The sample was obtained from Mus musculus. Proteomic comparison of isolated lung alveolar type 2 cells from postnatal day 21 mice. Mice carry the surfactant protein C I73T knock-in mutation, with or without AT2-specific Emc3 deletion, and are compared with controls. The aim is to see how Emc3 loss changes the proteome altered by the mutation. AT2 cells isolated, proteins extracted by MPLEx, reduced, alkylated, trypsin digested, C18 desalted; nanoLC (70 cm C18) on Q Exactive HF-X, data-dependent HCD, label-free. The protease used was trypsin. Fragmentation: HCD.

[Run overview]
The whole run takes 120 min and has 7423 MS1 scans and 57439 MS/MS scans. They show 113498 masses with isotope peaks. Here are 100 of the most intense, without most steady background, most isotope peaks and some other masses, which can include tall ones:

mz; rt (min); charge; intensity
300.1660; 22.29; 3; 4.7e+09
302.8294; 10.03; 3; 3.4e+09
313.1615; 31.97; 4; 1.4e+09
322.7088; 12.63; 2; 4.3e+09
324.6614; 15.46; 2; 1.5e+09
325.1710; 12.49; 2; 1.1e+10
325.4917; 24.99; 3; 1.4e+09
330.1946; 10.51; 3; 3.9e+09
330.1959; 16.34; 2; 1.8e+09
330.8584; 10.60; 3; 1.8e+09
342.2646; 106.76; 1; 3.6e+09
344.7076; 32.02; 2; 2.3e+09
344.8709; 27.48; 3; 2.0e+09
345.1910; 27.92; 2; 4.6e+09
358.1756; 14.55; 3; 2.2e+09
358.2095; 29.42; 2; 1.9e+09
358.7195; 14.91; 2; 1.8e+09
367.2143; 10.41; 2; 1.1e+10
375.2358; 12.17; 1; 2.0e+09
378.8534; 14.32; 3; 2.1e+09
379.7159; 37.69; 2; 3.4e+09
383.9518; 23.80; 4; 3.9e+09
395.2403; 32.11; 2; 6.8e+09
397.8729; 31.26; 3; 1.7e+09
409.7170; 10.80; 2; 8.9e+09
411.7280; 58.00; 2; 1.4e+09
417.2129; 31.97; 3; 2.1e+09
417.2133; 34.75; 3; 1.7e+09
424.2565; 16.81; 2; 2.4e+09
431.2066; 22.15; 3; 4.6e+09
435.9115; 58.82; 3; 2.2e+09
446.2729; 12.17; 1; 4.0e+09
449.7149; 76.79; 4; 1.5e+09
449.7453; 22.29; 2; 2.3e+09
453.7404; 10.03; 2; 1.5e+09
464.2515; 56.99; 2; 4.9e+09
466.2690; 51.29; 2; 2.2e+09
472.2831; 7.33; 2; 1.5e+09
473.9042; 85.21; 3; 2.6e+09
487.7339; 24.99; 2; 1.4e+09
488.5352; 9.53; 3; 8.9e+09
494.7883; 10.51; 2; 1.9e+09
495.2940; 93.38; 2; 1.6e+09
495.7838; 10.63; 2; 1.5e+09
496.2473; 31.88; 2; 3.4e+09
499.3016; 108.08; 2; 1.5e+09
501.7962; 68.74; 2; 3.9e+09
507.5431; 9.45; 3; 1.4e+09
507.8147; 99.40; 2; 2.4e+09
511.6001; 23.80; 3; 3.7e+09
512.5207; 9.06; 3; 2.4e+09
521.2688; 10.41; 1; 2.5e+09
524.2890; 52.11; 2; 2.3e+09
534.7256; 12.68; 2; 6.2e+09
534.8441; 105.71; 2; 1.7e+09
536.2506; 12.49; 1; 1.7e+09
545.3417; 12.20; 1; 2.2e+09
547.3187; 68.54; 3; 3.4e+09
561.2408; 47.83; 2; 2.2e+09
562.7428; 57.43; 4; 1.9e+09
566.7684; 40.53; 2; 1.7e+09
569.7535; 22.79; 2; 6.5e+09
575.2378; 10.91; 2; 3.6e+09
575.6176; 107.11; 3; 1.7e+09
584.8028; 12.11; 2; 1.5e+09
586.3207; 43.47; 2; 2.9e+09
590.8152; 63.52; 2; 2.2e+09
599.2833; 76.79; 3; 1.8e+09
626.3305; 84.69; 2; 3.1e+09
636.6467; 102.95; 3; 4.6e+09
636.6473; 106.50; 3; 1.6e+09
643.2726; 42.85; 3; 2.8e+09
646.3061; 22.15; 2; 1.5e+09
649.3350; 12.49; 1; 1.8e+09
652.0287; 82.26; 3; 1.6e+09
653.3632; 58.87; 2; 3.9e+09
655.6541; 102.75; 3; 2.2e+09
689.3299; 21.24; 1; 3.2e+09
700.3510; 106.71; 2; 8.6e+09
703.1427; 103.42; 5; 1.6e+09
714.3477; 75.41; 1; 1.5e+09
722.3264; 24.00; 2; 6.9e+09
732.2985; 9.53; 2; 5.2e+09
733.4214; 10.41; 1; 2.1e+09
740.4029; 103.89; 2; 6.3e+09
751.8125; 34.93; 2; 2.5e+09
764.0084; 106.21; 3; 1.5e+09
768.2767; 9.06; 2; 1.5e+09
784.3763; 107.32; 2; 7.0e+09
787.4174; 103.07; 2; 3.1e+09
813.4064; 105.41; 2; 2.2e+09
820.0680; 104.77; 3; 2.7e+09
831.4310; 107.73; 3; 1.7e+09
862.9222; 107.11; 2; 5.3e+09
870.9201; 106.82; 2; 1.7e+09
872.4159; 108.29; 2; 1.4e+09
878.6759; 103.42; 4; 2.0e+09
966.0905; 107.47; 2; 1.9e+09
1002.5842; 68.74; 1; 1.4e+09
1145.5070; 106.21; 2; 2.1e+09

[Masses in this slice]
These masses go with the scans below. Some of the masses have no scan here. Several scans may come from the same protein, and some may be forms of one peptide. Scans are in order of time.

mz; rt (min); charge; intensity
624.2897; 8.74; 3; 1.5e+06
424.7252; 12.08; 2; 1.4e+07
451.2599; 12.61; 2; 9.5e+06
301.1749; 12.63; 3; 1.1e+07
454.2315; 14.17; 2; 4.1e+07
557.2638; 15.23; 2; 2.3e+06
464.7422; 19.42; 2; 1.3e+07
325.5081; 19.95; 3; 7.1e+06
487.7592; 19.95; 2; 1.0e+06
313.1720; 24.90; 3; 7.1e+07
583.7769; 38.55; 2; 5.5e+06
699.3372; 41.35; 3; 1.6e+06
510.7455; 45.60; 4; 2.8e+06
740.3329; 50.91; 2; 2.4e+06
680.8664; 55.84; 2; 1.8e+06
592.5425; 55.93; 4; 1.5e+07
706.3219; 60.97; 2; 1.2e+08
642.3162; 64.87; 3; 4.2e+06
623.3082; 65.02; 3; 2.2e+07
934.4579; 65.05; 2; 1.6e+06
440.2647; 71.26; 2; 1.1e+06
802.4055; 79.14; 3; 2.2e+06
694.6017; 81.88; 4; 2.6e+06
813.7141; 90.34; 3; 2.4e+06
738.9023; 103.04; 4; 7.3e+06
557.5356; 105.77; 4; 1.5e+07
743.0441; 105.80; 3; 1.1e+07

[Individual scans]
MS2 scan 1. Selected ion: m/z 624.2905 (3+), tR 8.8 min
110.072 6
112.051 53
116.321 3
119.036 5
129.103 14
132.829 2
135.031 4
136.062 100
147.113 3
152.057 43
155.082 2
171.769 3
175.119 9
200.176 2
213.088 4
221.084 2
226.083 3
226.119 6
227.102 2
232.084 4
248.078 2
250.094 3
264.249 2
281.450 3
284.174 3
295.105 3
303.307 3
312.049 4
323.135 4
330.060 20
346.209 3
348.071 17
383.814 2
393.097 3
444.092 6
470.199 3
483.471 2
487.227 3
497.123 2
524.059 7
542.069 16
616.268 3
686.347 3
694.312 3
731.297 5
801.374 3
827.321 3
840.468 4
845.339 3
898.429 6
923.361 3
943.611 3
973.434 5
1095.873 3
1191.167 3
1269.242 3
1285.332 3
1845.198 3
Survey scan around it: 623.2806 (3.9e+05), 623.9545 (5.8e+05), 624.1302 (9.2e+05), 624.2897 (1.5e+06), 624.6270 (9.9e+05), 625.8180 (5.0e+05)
Annotation: 129.103 is y1-18, 147.113 is y1, 346.209 is y4, 470.199 is b4-17, 487.227 is b4, 616.268 is b5, 686.347 is y8, 731.297 is b6, 801.374 is y9, 845.339 is b7, 898.429 is y10, 973.434 is b8
Best match: QRSDEDNKPDAGPDAAGK
Estimated probability: 90%

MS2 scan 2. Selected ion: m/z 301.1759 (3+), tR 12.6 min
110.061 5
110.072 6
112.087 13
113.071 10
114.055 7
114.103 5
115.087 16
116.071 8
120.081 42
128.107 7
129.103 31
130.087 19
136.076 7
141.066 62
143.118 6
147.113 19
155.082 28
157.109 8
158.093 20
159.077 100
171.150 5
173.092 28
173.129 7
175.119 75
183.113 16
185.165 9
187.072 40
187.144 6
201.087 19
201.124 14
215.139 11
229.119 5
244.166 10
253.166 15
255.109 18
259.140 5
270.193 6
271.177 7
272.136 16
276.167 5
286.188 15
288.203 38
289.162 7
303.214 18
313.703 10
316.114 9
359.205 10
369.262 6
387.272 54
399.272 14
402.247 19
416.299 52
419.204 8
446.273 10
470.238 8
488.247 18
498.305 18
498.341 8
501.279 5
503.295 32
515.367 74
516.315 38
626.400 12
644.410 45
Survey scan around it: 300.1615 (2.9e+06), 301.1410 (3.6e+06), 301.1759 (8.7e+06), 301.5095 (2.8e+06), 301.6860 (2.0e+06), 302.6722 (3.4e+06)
Annotation: 112.087 is imm. R-17, 129.103 is y1-18, 130.087 is y1-17, 147.113 is y1, 159.077 is a2, 187.072 is b2, 286.188 is y2-17, 303.214 is y2, 313.703 is y5-18(2+), 316.114 is int DAE, 369.262 is int VLR, 399.272 is y3-17, 416.299 is y3, 498.305 is int EVLR, 498.341 is y4-17, 515.367 is y4, 626.400 is y5-18, 644.410 is y5
Best match: ADAEVLRK
Estimated probability: 99%

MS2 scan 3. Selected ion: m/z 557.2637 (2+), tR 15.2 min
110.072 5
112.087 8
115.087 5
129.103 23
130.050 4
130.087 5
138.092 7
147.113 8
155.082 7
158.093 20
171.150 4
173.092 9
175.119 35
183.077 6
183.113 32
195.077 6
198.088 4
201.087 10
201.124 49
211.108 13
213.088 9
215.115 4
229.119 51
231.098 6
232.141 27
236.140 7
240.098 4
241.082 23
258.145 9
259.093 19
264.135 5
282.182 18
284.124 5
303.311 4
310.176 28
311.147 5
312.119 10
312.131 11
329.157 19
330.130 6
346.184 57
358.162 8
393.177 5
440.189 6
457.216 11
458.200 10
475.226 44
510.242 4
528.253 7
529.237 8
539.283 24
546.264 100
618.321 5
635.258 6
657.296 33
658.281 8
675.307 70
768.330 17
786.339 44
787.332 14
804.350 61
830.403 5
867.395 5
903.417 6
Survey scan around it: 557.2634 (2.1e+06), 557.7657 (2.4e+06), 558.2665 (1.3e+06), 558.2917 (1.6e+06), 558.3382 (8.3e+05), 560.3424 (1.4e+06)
Annotation: 112.087 is imm. R-17, 158.093 is y1-17, 173.092 is int EA-28, 175.119 is y1, 183.077 is int EA-18, 183.113 is a2, 201.087 is int EA, 201.124 is int VE-28, 211.108 is b2, 215.115 is y2-17, 229.119 is int VE, 231.098 is int EE-28, 232.141 is y2, 241.082 is int EE-18, 259.093 is int EE, 282.182 is a3, 310.176 is b3, 312.119 is int EEA-18, 329.157 is y3-17, 330.130 is int EEA, 346.184 is y3, 358.162 is int VEE, 457.216 is y4-18, 458.200 is y4-17, 475.226 is y4, 528.253 is y5-18, 529.237 is y5-17, 546.264 is y5, 657.296 is y6-18, 658.281 is y6-17, 675.307 is y6, 786.339 is y7-18, 804.350 is y7, 903.417 is y8
Best match: E[Dehydrated]VVEEAENGR
Estimated probability: 45%
Could also be: EVVE[Dehydrated]EAENGR (confidence 30%)

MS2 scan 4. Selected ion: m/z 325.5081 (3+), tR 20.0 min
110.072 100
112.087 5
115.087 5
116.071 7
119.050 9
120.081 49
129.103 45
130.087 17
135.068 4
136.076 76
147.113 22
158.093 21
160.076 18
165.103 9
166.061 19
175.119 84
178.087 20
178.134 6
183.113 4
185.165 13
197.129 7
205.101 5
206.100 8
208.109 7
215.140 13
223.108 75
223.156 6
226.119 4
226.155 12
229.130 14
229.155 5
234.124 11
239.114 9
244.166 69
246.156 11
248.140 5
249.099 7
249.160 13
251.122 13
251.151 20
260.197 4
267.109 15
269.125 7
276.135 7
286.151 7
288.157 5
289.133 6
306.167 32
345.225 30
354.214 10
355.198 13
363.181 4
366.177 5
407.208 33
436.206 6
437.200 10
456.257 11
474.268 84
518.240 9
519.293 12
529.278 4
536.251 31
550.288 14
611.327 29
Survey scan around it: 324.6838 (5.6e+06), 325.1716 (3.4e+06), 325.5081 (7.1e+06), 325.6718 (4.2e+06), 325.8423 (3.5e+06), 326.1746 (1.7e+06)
Annotation: 110.072 is imm. H, 112.087 is imm. R-17, 136.076 is imm. Y, 158.093 is y1-17, 175.119 is y1, 223.108 is a2, 223.156 is int IH-28, 229.130 is y2-17, 239.114 is int HE-28, 246.156 is y2, 249.099 is int HE-18, 251.151 is int IH, 267.109 is int HE, 306.167 is y5(2+), 345.225 is y3, 366.177 is int HEV, 456.257 is y4-18, 474.268 is y4, 611.327 is y5
Best match: SYIHEVAR
Estimated probability: 99%

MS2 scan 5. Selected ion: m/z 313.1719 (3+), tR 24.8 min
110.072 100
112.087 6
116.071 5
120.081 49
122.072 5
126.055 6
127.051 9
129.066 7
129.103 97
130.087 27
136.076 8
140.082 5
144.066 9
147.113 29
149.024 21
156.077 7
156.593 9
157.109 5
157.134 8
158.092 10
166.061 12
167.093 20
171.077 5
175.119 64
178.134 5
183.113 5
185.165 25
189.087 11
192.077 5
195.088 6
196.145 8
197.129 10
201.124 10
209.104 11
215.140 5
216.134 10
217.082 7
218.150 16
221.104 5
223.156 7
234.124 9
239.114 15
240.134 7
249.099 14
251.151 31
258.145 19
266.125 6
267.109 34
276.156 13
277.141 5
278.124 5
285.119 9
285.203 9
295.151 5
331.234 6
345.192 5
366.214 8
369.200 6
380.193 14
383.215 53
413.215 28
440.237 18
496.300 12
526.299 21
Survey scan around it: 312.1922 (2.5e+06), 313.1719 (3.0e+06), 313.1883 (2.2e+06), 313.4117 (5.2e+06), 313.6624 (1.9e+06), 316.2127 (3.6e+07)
Annotation: nothing assigned
Best match: no confident match

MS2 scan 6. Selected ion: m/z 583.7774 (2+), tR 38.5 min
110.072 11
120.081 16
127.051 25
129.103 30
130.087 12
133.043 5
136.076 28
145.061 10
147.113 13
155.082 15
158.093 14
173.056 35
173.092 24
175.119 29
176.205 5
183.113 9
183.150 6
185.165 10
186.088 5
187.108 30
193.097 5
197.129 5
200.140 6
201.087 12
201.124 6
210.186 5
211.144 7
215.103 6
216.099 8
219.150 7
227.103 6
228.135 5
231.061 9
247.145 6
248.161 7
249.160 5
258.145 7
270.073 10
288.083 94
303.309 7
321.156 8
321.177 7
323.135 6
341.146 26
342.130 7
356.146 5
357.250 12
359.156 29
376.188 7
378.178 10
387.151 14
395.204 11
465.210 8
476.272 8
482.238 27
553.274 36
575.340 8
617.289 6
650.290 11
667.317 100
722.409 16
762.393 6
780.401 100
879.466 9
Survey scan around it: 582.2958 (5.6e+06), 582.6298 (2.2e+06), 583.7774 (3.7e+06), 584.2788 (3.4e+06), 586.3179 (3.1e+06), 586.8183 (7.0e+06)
Annotation: 136.076 is imm. Y, 145.061 is a2, 158.093 is y1-17, 173.056 is b2, 175.119 is y1, 186.088 is int NA, 187.108 is int DV-28, 200.140 is int IN-28, 215.103 is int DV, 216.099 is int ASG, 228.135 is int IN, 231.061 is int DD, 270.073 is b3-18, 288.083 is b3, 321.156 is y2-17, 359.156 is a4, 378.178 is y3-17, 387.151 is b4, 395.204 is y3, 465.210 is y4-17, 482.238 is y4, 553.274 is y5, 650.290 is y6-17, 667.317 is y6, 762.393 is y7-18, 780.401 is y7, 879.466 is y8
Best match: GDDVINASGYR
Estimated probability: 99%

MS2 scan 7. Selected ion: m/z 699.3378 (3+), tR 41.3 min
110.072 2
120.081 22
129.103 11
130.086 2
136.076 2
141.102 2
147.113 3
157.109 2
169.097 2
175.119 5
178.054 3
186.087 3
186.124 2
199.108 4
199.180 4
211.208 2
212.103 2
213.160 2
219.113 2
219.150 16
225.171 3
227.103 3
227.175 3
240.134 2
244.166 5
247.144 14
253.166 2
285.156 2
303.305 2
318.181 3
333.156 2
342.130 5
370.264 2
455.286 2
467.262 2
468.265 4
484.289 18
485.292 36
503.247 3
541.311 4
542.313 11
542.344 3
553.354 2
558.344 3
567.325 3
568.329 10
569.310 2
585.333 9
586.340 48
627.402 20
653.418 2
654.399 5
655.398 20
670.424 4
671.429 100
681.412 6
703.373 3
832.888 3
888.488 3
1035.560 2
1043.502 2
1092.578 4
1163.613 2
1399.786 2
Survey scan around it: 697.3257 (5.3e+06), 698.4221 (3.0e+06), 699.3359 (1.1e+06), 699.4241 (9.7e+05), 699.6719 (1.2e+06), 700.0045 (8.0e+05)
Annotation: 120.081 is imm. F, 129.103 is y1-18, 130.086 is y1-17, 147.113 is y1, 219.150 is a2, 247.144 is b2, 318.181 is b3, 703.373 is y6, 832.888 is y15(2+), 888.488 is y8, 1035.560 is y9, 1092.578 is y10, 1163.613 is y11
Best match: VFANPEDC[Carbamidomethyl]AGFGKGENAK[Carbamidomethyl]K
Estimated probability: 65%
Could also be: VFANPEDC[Carbamidomethyl]AGFGKGE[Carbamidomethyl]NAKK (confidence 10%)

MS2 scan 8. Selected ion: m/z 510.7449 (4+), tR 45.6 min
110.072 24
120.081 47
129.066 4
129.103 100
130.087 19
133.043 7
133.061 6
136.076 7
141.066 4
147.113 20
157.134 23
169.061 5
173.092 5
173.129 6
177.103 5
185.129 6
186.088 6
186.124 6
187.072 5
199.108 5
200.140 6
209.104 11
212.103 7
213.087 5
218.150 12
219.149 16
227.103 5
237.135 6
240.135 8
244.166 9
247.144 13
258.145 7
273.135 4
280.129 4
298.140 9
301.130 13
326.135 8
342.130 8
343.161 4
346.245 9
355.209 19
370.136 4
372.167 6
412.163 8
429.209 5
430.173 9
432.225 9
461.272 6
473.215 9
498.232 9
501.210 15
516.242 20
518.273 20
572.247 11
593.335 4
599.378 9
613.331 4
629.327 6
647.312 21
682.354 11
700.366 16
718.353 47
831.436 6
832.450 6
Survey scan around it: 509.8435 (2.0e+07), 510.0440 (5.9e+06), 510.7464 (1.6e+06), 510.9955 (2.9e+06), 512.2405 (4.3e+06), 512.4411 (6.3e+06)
Annotation: 120.081 is imm. F, 129.103 is y1-18, 130.087 is y1-17, 133.043 is imm. C(cam), 147.113 is y1, 219.149 is a2, 247.144 is b2, 342.130 is int PED, 346.245 is y3, 432.225 is b4, 461.272 is y4, 629.327 is y6-18, 832.450 is y8
Best match: VFANPEDC[Carbamidomethyl]AGFGKGEN[Deamidated]AKK
Estimated probability: 90%

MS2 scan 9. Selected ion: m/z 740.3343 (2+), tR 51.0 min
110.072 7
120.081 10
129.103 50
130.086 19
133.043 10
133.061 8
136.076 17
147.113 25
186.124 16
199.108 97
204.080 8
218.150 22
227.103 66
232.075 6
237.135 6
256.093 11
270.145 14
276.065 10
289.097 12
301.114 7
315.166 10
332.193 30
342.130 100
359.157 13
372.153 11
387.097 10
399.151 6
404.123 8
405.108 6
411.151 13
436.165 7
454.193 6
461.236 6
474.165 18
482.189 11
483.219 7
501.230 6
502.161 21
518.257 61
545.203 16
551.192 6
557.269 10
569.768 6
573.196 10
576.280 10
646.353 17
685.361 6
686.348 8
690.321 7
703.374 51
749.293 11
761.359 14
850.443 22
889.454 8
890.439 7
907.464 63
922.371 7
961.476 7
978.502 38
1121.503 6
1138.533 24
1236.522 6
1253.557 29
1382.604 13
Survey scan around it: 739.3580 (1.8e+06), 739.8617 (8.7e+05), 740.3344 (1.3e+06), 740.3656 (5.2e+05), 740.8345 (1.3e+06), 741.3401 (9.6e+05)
Annotation: 120.081 is imm. F, 129.103 is y1-18, 130.086 is y1-17, 133.043 is imm. C(cam), 147.113 is y1, 186.124 is int GK, 199.108 is a2, 204.080 is int C[Carbamidomethyl]A-28, 218.150 is y2, 227.103 is b2, 232.075 is int C[Carbamidomethyl]A, 276.065 is int DC[Carbamidomethyl], 289.097 is int C[Carbamidomethyl]AG, 301.114 is int GEN, 315.166 is y3-17, 332.193 is y3, 342.130 is b3, 372.153 is int GENA, 387.097 is int EDC[Carbamidomethyl]-18, 404.123 is int DC[Carbamidomethyl]AG, 405.108 is int EDC[Carbamidomethyl], 436.165 is int C[Carbamidomethyl]AGF, 461.236 is y4, 474.165 is a4, 501.230 is y5-17, 502.161 is b4, 518.257 is y5, 545.203 is a5, 569.768 is y11(2+), 573.196 is b5, 646.353 is y6, 685.361 is y7-18, 686.348 is y7-17, 703.374 is y7, 850.443 is y8, 889.454 is y9-18, 890.439 is y9-17, 907.464 is y9, 961.476 is y10-17, 978.502 is y10, 1121.503 is y11-17, 1138.533 is y11, 1236.522 is y12-17, 1253.557 is y12, 1382.604 is y13
Best match: PEDC[Carbamidomethyl]AGFGKGENAK
Estimated probability: 99%

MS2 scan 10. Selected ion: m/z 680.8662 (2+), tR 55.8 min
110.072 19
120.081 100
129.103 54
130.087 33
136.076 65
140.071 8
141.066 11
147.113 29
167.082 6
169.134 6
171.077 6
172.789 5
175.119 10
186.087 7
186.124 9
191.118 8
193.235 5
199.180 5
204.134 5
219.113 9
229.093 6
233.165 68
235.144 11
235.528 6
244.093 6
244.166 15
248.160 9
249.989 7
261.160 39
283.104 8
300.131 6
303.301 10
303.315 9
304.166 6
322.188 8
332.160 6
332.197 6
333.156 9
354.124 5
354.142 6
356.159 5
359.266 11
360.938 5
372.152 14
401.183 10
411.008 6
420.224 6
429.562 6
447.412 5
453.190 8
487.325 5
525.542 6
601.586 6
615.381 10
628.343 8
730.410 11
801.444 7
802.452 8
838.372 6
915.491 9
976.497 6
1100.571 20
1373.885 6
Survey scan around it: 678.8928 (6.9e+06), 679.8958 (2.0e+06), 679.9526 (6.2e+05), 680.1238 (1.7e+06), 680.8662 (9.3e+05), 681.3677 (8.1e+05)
Annotation: 120.081 is imm. F, 129.103 is y1-18, 130.087 is y1-17, 147.113 is y1, 186.087 is int AN, 191.118 is int FA-28, 219.113 is int FA, 229.093 is int NN, 233.165 is a2, 244.093 is int DQ, 261.160 is b2, 300.131 is int ANN, 332.197 is b3, 333.156 is int FAN, 359.266 is y3, 372.152 is int DQQ, 487.325 is y4, 615.381 is y5, 730.410 is y6, 801.444 is y7, 915.491 is y8, 1100.571 is y10
Best match: IFANNADQQLVK
Estimated probability: 99%

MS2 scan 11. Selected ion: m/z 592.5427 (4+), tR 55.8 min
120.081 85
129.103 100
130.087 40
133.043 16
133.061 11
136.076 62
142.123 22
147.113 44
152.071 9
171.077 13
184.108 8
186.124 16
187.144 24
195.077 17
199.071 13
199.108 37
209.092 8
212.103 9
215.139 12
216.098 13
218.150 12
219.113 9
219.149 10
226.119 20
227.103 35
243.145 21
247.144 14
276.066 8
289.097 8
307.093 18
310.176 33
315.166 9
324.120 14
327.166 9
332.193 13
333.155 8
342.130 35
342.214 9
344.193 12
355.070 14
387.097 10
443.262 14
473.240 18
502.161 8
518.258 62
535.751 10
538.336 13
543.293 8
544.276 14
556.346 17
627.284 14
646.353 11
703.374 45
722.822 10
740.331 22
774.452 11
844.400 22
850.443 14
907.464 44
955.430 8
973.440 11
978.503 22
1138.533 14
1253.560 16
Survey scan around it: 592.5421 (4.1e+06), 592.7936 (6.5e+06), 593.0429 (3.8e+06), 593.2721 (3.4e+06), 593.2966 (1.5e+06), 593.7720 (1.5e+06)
Relative to scan 9, the neutral mass is about 887.49 Da heavier. Shared peaks include that scan's y5, y6, y7, y8, y9, y10, y11 and y12.
Annotation: 120.081 is imm. F, 129.103 is y1-18, 130.087 is y1-17, 133.043 is imm. C(cam), 147.113 is y1, 184.108 is int NP-28, 186.124 is int GK, 187.144 is a2, 199.108 is int PE-28, 209.092 is int PE-18, 212.103 is int NP, 215.139 is b2, 216.098 is int TN, 218.150 is y2, 219.113 is int FA, 219.149 is int VF-28, 227.103 is int PE, 243.145 is int NK, 247.144 is int VF, 276.066 is int DC[Carbamidomethyl], 289.097 is int C[Carbamidomethyl]AG, 315.166 is y3-17, 324.120 is int PED-18, 332.193 is y3, 333.155 is int FAN, 342.130 is int PED, 342.214 is int NKV, 344.193 is int TNK, 443.262 is int TNKV, 502.161 is int PEDC[Carbamidomethyl], 518.258 is y5, 538.336 is b5-18, 556.346 is b5, 627.284 is y12(2+), 646.353 is y6, 703.374 is y7, 740.331 is y14(2+), 774.452 is b7, 850.443 is y8, 907.464 is y9, 978.503 is y10, 1138.533 is y11, 1253.560 is y12
Best match: ITNKVFANPEDC[Carbamidomethyl]AGFGKGENAK
Estimated probability: 99%

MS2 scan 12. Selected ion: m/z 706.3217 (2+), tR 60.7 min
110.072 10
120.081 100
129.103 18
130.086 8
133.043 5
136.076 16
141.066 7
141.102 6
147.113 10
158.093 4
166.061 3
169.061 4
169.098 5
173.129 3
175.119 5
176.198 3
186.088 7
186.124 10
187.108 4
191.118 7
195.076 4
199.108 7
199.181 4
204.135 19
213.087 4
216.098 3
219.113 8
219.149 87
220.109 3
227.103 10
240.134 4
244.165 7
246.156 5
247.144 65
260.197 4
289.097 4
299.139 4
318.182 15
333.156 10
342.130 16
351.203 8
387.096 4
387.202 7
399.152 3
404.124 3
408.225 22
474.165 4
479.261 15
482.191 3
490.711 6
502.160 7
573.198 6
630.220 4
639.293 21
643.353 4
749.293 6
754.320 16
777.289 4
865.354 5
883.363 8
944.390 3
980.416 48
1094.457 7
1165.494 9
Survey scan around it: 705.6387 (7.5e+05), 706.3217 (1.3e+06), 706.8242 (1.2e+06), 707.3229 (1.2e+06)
Against scan 8, the neutral mass is about 628.32 Da lighter. The peaks in common include that scan's b2 and y1. Moved by the same mass: scan 8's y8 to 204.135 (y2 here).
Annotation: 120.081 is imm. F, 129.103 is y1-18, 130.086 is y1-17, 133.043 is imm. C(cam), 147.113 is y1, 158.093 is int AN-28, 186.088 is int AN, 186.124 is y2-18, 187.108 is y2-17, 191.118 is int FA-28, 199.108 is int PE-28, 204.135 is y2, 219.113 is int FA, 219.149 is a2, 227.103 is int PE, 247.144 is b2, 289.097 is int C[Carbamidomethyl]AG, 318.182 is b3, 333.156 is int FAN, 342.130 is int PED, 351.203 is y3, 404.124 is int DC[Carbamidomethyl]AG, 408.225 is y4, 479.261 is y5, 490.711 is y9(2+), 502.160 is int PEDC[Carbamidomethyl], 573.198 is int PEDC[Carbamidomethyl]A, 630.220 is int PEDC[Carbamidomethyl]AG, 639.293 is y6, 754.320 is y7, 865.354 is y8-18, 883.363 is y8, 980.416 is y9, 1094.457 is y10, 1165.494 is y11
Best match: VFANPEDC[Carbamidomethyl]AGFGK
Estimated probability: 99%

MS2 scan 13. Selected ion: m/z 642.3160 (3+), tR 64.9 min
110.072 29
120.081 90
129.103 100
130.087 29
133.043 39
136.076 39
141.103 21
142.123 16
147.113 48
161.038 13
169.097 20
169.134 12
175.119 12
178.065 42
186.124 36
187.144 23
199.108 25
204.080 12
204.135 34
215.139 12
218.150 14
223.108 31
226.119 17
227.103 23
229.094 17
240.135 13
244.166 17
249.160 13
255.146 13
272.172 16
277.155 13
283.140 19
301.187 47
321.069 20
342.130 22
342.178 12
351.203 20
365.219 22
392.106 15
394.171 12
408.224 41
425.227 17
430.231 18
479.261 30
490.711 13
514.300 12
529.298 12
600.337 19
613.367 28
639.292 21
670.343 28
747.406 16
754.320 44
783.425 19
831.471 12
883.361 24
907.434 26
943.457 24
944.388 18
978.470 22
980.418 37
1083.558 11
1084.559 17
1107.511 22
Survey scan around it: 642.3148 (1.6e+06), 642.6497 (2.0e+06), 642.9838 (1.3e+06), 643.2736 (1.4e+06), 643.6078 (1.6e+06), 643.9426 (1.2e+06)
Relative to scan 11, the neutral mass is about 442.22 Da lighter. The peaks in common include scan 11's b2 and y1. Shifted by that mass: scan 11's y6 to 204.135 (y2 here), y8 to 408.224 (y4 here).
Annotation: 120.081 is imm. F, 129.103 is y1-18, 130.087 is y1-17, 133.043 is imm. C(cam), 147.113 is y1, 186.124 is y2-18, 187.144 is a2, 204.135 is y2, 215.139 is b2, 240.135 is y5(2+), 283.140 is int ANP, 301.187 is a3, 342.130 is int PED, 351.203 is y3, 408.224 is y4, 479.261 is y5, 490.711 is y9(2+), 514.300 is b4, 613.367 is b5, 639.292 is y6, 754.320 is y7, 831.471 is b7, 883.361 is y8, 980.418 is y9
Best match: ITNK[Carbamidomethyl]VFANPEDC[Carbamidomethyl]AGFGK
Estimated probability: 60%
Could also be: [Carbamidomethyl]-ITNKVFANPEDC[Carbamidomethyl]AGFGK (confidence 15%)

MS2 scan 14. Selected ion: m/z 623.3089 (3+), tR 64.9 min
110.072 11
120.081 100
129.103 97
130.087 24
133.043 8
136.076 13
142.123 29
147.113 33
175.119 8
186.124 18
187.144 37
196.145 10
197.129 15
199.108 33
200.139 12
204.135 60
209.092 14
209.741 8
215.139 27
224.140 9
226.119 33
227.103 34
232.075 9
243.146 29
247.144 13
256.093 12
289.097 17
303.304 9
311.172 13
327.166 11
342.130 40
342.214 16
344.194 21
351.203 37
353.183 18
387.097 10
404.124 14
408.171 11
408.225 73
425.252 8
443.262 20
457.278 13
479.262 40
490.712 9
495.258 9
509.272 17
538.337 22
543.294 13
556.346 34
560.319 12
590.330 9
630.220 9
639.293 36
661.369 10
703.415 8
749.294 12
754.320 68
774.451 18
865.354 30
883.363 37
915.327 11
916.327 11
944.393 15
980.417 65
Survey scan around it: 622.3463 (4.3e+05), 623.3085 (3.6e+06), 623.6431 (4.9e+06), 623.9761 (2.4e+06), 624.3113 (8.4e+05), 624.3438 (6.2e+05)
Compared with scan 12, the neutral mass is about 456.28 Da heavier. Shared peaks include that scan's y3, y4, y5, y6, y7, y8, y9 and y9(2+). Moved by the same mass: scan 12's b2 to 703.415 (b6 here), b3 to 774.451 (b7 here).
Annotation: 120.081 is imm. F, 129.103 is y1-18, 130.087 is y1-17, 133.043 is imm. C(cam), 147.113 is y1, 186.124 is y2-18, 187.144 is a2, 197.129 is b2-18, 199.108 is int PE-28, 204.135 is y2, 209.092 is int PE-18, 215.139 is b2, 227.103 is int PE, 232.075 is int C[Carbamidomethyl]A, 243.146 is int NK, 247.144 is int VF, 289.097 is int C[Carbamidomethyl]AG, 311.172 is b3-18, 342.130 is int PED, 342.214 is int NKV, 344.194 is int TNK, 351.203 is y3, 404.124 is int DC[Carbamidomethyl]AG, 408.225 is y4, 443.262 is int TNKV, 457.278 is b4, 479.262 is y5, 490.712 is y9(2+), 538.337 is b5-18, 556.346 is b5, 630.220 is int PEDC[Carbamidomethyl]AG, 639.293 is y6, 703.415 is b6, 754.320 is y7, 774.451 is b7, 865.354 is y8-18, 883.363 is y8, 980.417 is y9
Best match: ITNKVFANPEDC[Carbamidomethyl]AGFGK
Estimated probability: 99%

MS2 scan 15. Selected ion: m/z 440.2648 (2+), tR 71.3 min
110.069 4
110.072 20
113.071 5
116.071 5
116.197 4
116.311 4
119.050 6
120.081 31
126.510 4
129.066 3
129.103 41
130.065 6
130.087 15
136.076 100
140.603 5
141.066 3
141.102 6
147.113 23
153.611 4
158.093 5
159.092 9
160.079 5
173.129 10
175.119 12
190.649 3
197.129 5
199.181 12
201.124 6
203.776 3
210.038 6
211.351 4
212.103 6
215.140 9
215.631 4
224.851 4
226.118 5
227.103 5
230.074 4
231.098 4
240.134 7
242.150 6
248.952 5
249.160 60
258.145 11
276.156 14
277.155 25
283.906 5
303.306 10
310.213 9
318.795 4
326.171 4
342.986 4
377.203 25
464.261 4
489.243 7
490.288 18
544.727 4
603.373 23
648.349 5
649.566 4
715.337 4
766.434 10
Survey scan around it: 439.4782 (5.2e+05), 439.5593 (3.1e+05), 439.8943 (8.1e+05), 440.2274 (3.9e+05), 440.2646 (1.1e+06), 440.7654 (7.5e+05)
Annotation: 129.103 is y1-18, 130.087 is y1-17, 136.076 is imm. Y, 147.113 is y1, 197.129 is int LT-18, 215.140 is int LT, 231.098 is int TE, 249.160 is a2, 258.145 is y2-18, 276.156 is y2, 277.155 is b2, 377.203 is y3, 490.288 is y4, 603.373 is y5, 766.434 is y6
Best match: LYLLTEK
Estimated probability: 99%

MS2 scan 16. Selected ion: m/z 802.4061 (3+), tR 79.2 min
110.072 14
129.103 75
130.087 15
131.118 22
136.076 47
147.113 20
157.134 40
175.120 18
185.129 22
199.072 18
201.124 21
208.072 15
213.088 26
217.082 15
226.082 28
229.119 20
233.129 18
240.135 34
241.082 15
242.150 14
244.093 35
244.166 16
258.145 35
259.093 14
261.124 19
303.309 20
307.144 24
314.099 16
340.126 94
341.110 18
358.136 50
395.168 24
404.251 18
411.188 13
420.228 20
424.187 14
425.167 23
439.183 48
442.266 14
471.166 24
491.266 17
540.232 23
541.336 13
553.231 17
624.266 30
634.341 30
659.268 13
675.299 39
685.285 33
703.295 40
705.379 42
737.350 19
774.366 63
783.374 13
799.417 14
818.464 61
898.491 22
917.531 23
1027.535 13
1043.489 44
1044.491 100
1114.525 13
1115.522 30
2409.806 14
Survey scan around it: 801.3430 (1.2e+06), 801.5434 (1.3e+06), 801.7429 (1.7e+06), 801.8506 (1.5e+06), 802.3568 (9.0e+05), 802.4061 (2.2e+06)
Annotation: 129.103 is y1-18, 130.087 is y1-17, 147.113 is y1, 157.134 is a2, 185.129 is b2, 258.145 is y2-18, 404.251 is y3, 442.266 is b4, 541.336 is b5, 634.341 is y5, 705.379 is y6, 799.417 is b7, 818.464 is y7, 898.491 is b8, 917.531 is y8, 1027.535 is b9
Best match: ALEKVEEVEEDSEVLATEKEK isolated at M+1
Estimated probability: 99%

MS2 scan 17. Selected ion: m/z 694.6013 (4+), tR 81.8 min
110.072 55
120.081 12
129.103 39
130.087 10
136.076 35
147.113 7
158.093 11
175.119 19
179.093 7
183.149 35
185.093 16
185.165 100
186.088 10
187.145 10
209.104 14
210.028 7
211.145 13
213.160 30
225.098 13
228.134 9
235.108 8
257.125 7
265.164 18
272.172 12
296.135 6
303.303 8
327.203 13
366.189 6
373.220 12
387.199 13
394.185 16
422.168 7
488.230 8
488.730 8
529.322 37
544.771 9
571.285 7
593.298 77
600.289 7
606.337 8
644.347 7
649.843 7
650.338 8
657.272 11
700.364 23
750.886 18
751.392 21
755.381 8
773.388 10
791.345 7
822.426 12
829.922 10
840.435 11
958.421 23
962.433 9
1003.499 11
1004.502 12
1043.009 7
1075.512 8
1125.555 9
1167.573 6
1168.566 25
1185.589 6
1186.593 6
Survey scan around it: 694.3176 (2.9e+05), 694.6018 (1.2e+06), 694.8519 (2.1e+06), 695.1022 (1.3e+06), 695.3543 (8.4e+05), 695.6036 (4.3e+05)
Annotation: 110.072 is imm. H, 120.081 is imm. F, 136.076 is imm. Y, 158.093 is y1-17, 175.119 is y1, 183.149 is int LP-28, 185.165 is a2, 186.088 is int NA, 209.104 is int AH, 211.145 is int LP, 213.160 is b2, 225.098 is int HS, 228.134 is int IN, 235.108 is int SF, 257.125 is int NAA, 265.164 is y4(2+), 272.172 is y2, 296.135 is int AHS, 327.203 is b3, 373.220 is y3, 387.199 is y6(2+), 394.185 is int NAAH, 488.230 is y8(2+), 488.730 is y8(2+)+i, 529.322 is y4, 544.771 is y9(2+), 593.298 is y10(2+), 606.337 is b6, 644.347 is y5, 649.843 is y11(2+), 657.272 is int PISDED, 700.364 is y12(2+), 750.886 is y13(2+), 751.392 is y13(2+)+i, 755.381 is y6-18, 773.388 is y6, 822.426 is b8-18, 829.922 is y15(2+), 840.435 is b8, 958.421 is y8-17, 1003.499 is b9, 1004.502 is b9+i, 1167.573 is y10-18, 1168.566 is y10-17, 1185.589 is y10, 1186.593 is y10+i
Best match: VINAAHSFYNGTTTLPISDEDRTPR
Estimated probability: 99%

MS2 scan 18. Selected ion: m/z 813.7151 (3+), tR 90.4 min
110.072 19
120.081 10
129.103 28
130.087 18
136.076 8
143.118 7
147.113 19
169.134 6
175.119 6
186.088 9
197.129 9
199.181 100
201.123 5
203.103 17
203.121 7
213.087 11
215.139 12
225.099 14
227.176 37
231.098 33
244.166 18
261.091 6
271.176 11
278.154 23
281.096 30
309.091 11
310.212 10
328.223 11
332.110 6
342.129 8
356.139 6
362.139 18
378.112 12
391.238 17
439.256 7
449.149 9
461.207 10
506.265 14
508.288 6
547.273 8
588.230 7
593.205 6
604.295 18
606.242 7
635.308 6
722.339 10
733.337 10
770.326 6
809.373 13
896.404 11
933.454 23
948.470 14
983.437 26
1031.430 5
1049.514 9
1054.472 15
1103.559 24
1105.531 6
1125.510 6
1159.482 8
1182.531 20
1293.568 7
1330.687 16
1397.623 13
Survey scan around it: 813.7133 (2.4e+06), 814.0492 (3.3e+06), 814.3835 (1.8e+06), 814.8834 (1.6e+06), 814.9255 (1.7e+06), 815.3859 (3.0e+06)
Annotation: 110.072 is imm. H, 129.103 is y1-18, 130.087 is y1-17, 147.113 is y1, 186.088 is int QG, 197.129 is int LT-18, 199.181 is a2, 203.103 is int TE-28, 213.087 is int TE-18, 215.139 is int LT, 225.099 is int SH, 227.176 is b2, 231.098 is int TE, 261.091 is int EM, 278.154 is y2, 310.212 is b3-18, 328.223 is b3, 332.110 is int SED, 356.139 is int MSH, 362.139 is int TEM, 391.238 is y3, 439.256 is b4-18, 461.207 is int TEMV, 506.265 is y4, 635.308 is y5, 722.339 is y6, 809.373 is y7, 896.404 is y8, 983.437 is y9, 1054.472 is y10, 1125.510 is y11, 1182.531 is y12, 1293.568 is y13-17, 1397.623 is y14
Best match: LLTEMVMSHSQGAASSSSEDLMK
Estimated probability: 99%

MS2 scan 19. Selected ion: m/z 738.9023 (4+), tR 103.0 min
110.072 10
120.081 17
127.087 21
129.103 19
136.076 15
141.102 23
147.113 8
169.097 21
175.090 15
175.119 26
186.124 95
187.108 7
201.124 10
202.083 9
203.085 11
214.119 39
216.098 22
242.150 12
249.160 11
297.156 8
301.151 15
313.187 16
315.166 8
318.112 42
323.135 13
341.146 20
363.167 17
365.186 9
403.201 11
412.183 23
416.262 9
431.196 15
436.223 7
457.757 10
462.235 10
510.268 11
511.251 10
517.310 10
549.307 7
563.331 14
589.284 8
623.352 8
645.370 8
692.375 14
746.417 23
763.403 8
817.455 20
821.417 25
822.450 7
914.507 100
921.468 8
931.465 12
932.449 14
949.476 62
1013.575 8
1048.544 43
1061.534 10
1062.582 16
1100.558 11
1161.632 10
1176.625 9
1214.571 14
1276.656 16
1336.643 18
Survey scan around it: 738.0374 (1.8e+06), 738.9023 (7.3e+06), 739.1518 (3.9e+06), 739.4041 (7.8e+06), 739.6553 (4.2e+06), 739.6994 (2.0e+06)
Annotation: 175.119 is y1, 242.150 is int AVA, 301.151 is int TQA, 313.187 is int LQA, 315.166 is int ADK, 341.146 is b3-17, 412.183 is b4-17, 416.262 is y3, 457.757 is y8(2+), 510.268 is b5-18, 511.251 is b5-17, 517.310 is y4, 623.352 is b6-18, 645.370 is y5, 746.417 is y6, 817.455 is y7, 822.450 is b8-18, 914.507 is y8, 1013.575 is y9
Best match: QTQAVLQAVADKVKEDSQVPATQTLQR
Estimated probability: 90%
Another precursor seems to contribute: AMDLVQEEFLQR (2+, m/z 739.87): 203.085 is b2, 318.112 is b3, 431.196 is b4, 563.331 is y4, 692.375 is y5, 821.417 is y6, 949.476 is y7, 1048.544 is y8, 1161.632 is y9, 1276.656 is y10

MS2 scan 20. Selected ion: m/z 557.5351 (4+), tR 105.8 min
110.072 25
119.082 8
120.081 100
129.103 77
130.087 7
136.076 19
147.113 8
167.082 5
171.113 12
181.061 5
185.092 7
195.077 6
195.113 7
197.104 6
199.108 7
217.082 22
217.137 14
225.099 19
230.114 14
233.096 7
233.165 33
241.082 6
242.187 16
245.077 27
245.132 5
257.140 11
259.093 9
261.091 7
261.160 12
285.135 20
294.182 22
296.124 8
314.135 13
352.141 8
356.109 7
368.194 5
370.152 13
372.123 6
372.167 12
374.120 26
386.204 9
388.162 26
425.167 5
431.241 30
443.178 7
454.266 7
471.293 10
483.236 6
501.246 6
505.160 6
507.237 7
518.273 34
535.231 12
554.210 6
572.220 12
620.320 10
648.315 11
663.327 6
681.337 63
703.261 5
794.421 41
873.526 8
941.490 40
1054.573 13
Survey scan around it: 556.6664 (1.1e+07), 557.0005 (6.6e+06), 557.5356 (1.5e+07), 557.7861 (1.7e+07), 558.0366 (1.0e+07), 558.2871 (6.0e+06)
Annotation: 110.072 is imm. H, 120.081 is imm. F, 129.103 is y1-18, 130.087 is y1-17, 136.076 is imm. Y, 147.113 is y1, 171.113 is int PT-28, 197.104 is int SH-28, 199.108 is int PT, 217.082 is int TD, 217.137 is int ML-28, 225.099 is int SH, 230.114 is int TQ, 233.096 is int EM-28, 233.165 is int LF-28, 241.082 is int EE-18, 242.187 is b2, 245.077 is int DE, 245.132 is int ML, 257.140 is int HF-28, 259.093 is int EE, 261.091 is int EM, 261.160 is int LF, 285.135 is int HF, 294.182 is y2, 296.124 is int PTD-18, 314.135 is int PTD, 356.109 is int DEE-18, 370.152 is int YSH-18, 372.167 is int SHF, 374.120 is int DEE, 388.162 is int YSH, 431.241 is y3, 443.178 is int PTDE, 454.266 is b4-17, 471.293 is b4, 501.246 is y4-17, 505.160 is int DEEM, 518.273 is y4, 535.231 is int YSHF, 572.220 is int PTDEE, 663.327 is y5-18, 681.337 is y5, 703.261 is int PTDEEM, 794.421 is y6, 941.490 is y7, 1054.573 is y8
Best match: LKTQPTDEEMLFIYSHFK
Estimated probability: 99%

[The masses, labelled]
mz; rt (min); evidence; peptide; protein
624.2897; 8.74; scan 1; QRSDEDNKPDAGPDAAGK; Akap12
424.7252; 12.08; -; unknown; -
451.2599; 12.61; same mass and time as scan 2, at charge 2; ADAEVLRK; Anxa5
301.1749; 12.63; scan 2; ADAEVLRK; Anxa5
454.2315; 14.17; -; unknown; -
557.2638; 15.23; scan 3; E[Dehydrated]VVEEAENGR (only a guess); Ptma, if the peptide is right
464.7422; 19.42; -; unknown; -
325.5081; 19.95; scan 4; SYIHEVAR; Myo1d
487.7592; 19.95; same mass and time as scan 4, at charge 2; SYIHEVAR; Myo1d
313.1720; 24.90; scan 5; unknown; -
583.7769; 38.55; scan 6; GDDVINASGYR; Acsm1
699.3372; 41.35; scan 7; VFANPEDC[Carbamidomethyl]AGFGKGENAK[Carbamidomethyl]K (uncertain); Mgst1, if the peptide is right
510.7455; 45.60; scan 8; VFANPEDC[Carbamidomethyl]AGFGKGEN[Deamidated]AKK; Mgst1
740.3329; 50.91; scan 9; PEDC[Carbamidomethyl]AGFGKGENAK; Mgst1
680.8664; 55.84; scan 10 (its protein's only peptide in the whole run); IFANNADQQLVK; Pcid2 (rests on one peptide)
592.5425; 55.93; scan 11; ITNKVFANPEDC[Carbamidomethyl]AGFGKGENAK; Mgst1
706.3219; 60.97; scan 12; VFANPEDC[Carbamidomethyl]AGFGK; Mgst1
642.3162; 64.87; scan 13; ITNK[Carbamidomethyl]VFANPEDC[Carbamidomethyl]AGFGK (uncertain); Mgst1, if the peptide is right
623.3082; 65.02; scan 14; ITNKVFANPEDC[Carbamidomethyl]AGFGK; Mgst1
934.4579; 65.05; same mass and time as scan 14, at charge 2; ITNKVFANPEDC[Carbamidomethyl]AGFGK; Mgst1
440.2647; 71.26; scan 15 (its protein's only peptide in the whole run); LYLLTEK; Tpmt (rests on one peptide)
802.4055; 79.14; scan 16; ALEKVEEVEEDSEVLATEKEK isolated at M+1; Akap12
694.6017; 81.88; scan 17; VINAAHSFYNGTTTLPISDEDRTPR; Gmps
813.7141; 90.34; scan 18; LLTEMVMSHSQGAASSSSEDLMK; Gga1
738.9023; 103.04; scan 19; QTQAVLQAVADKVKEDSQVPATQTLQR; Akap12
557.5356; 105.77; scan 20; LKTQPTDEEMLFIYSHFK; Dbi
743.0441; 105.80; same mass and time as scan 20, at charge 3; LKTQPTDEEMLFIYSHFK; Dbi

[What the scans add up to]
- Scans 1, 16 and 19: 3 peptides of A-kinase anchor protein 12 (Akap12, Q9WTQ5). These scans cover residues 1017-1043, 1048-1068 and 1467-1484 of its 1684 residues.
- Scans 8, 9, 11, 12 and 14: 5 peptides of Microsomal glutathione S-transferase 1 (Mgst1, Q91VS7). These scans cover residues 39-61 of its 155 residues. Scans 7 and 13 may belong here too.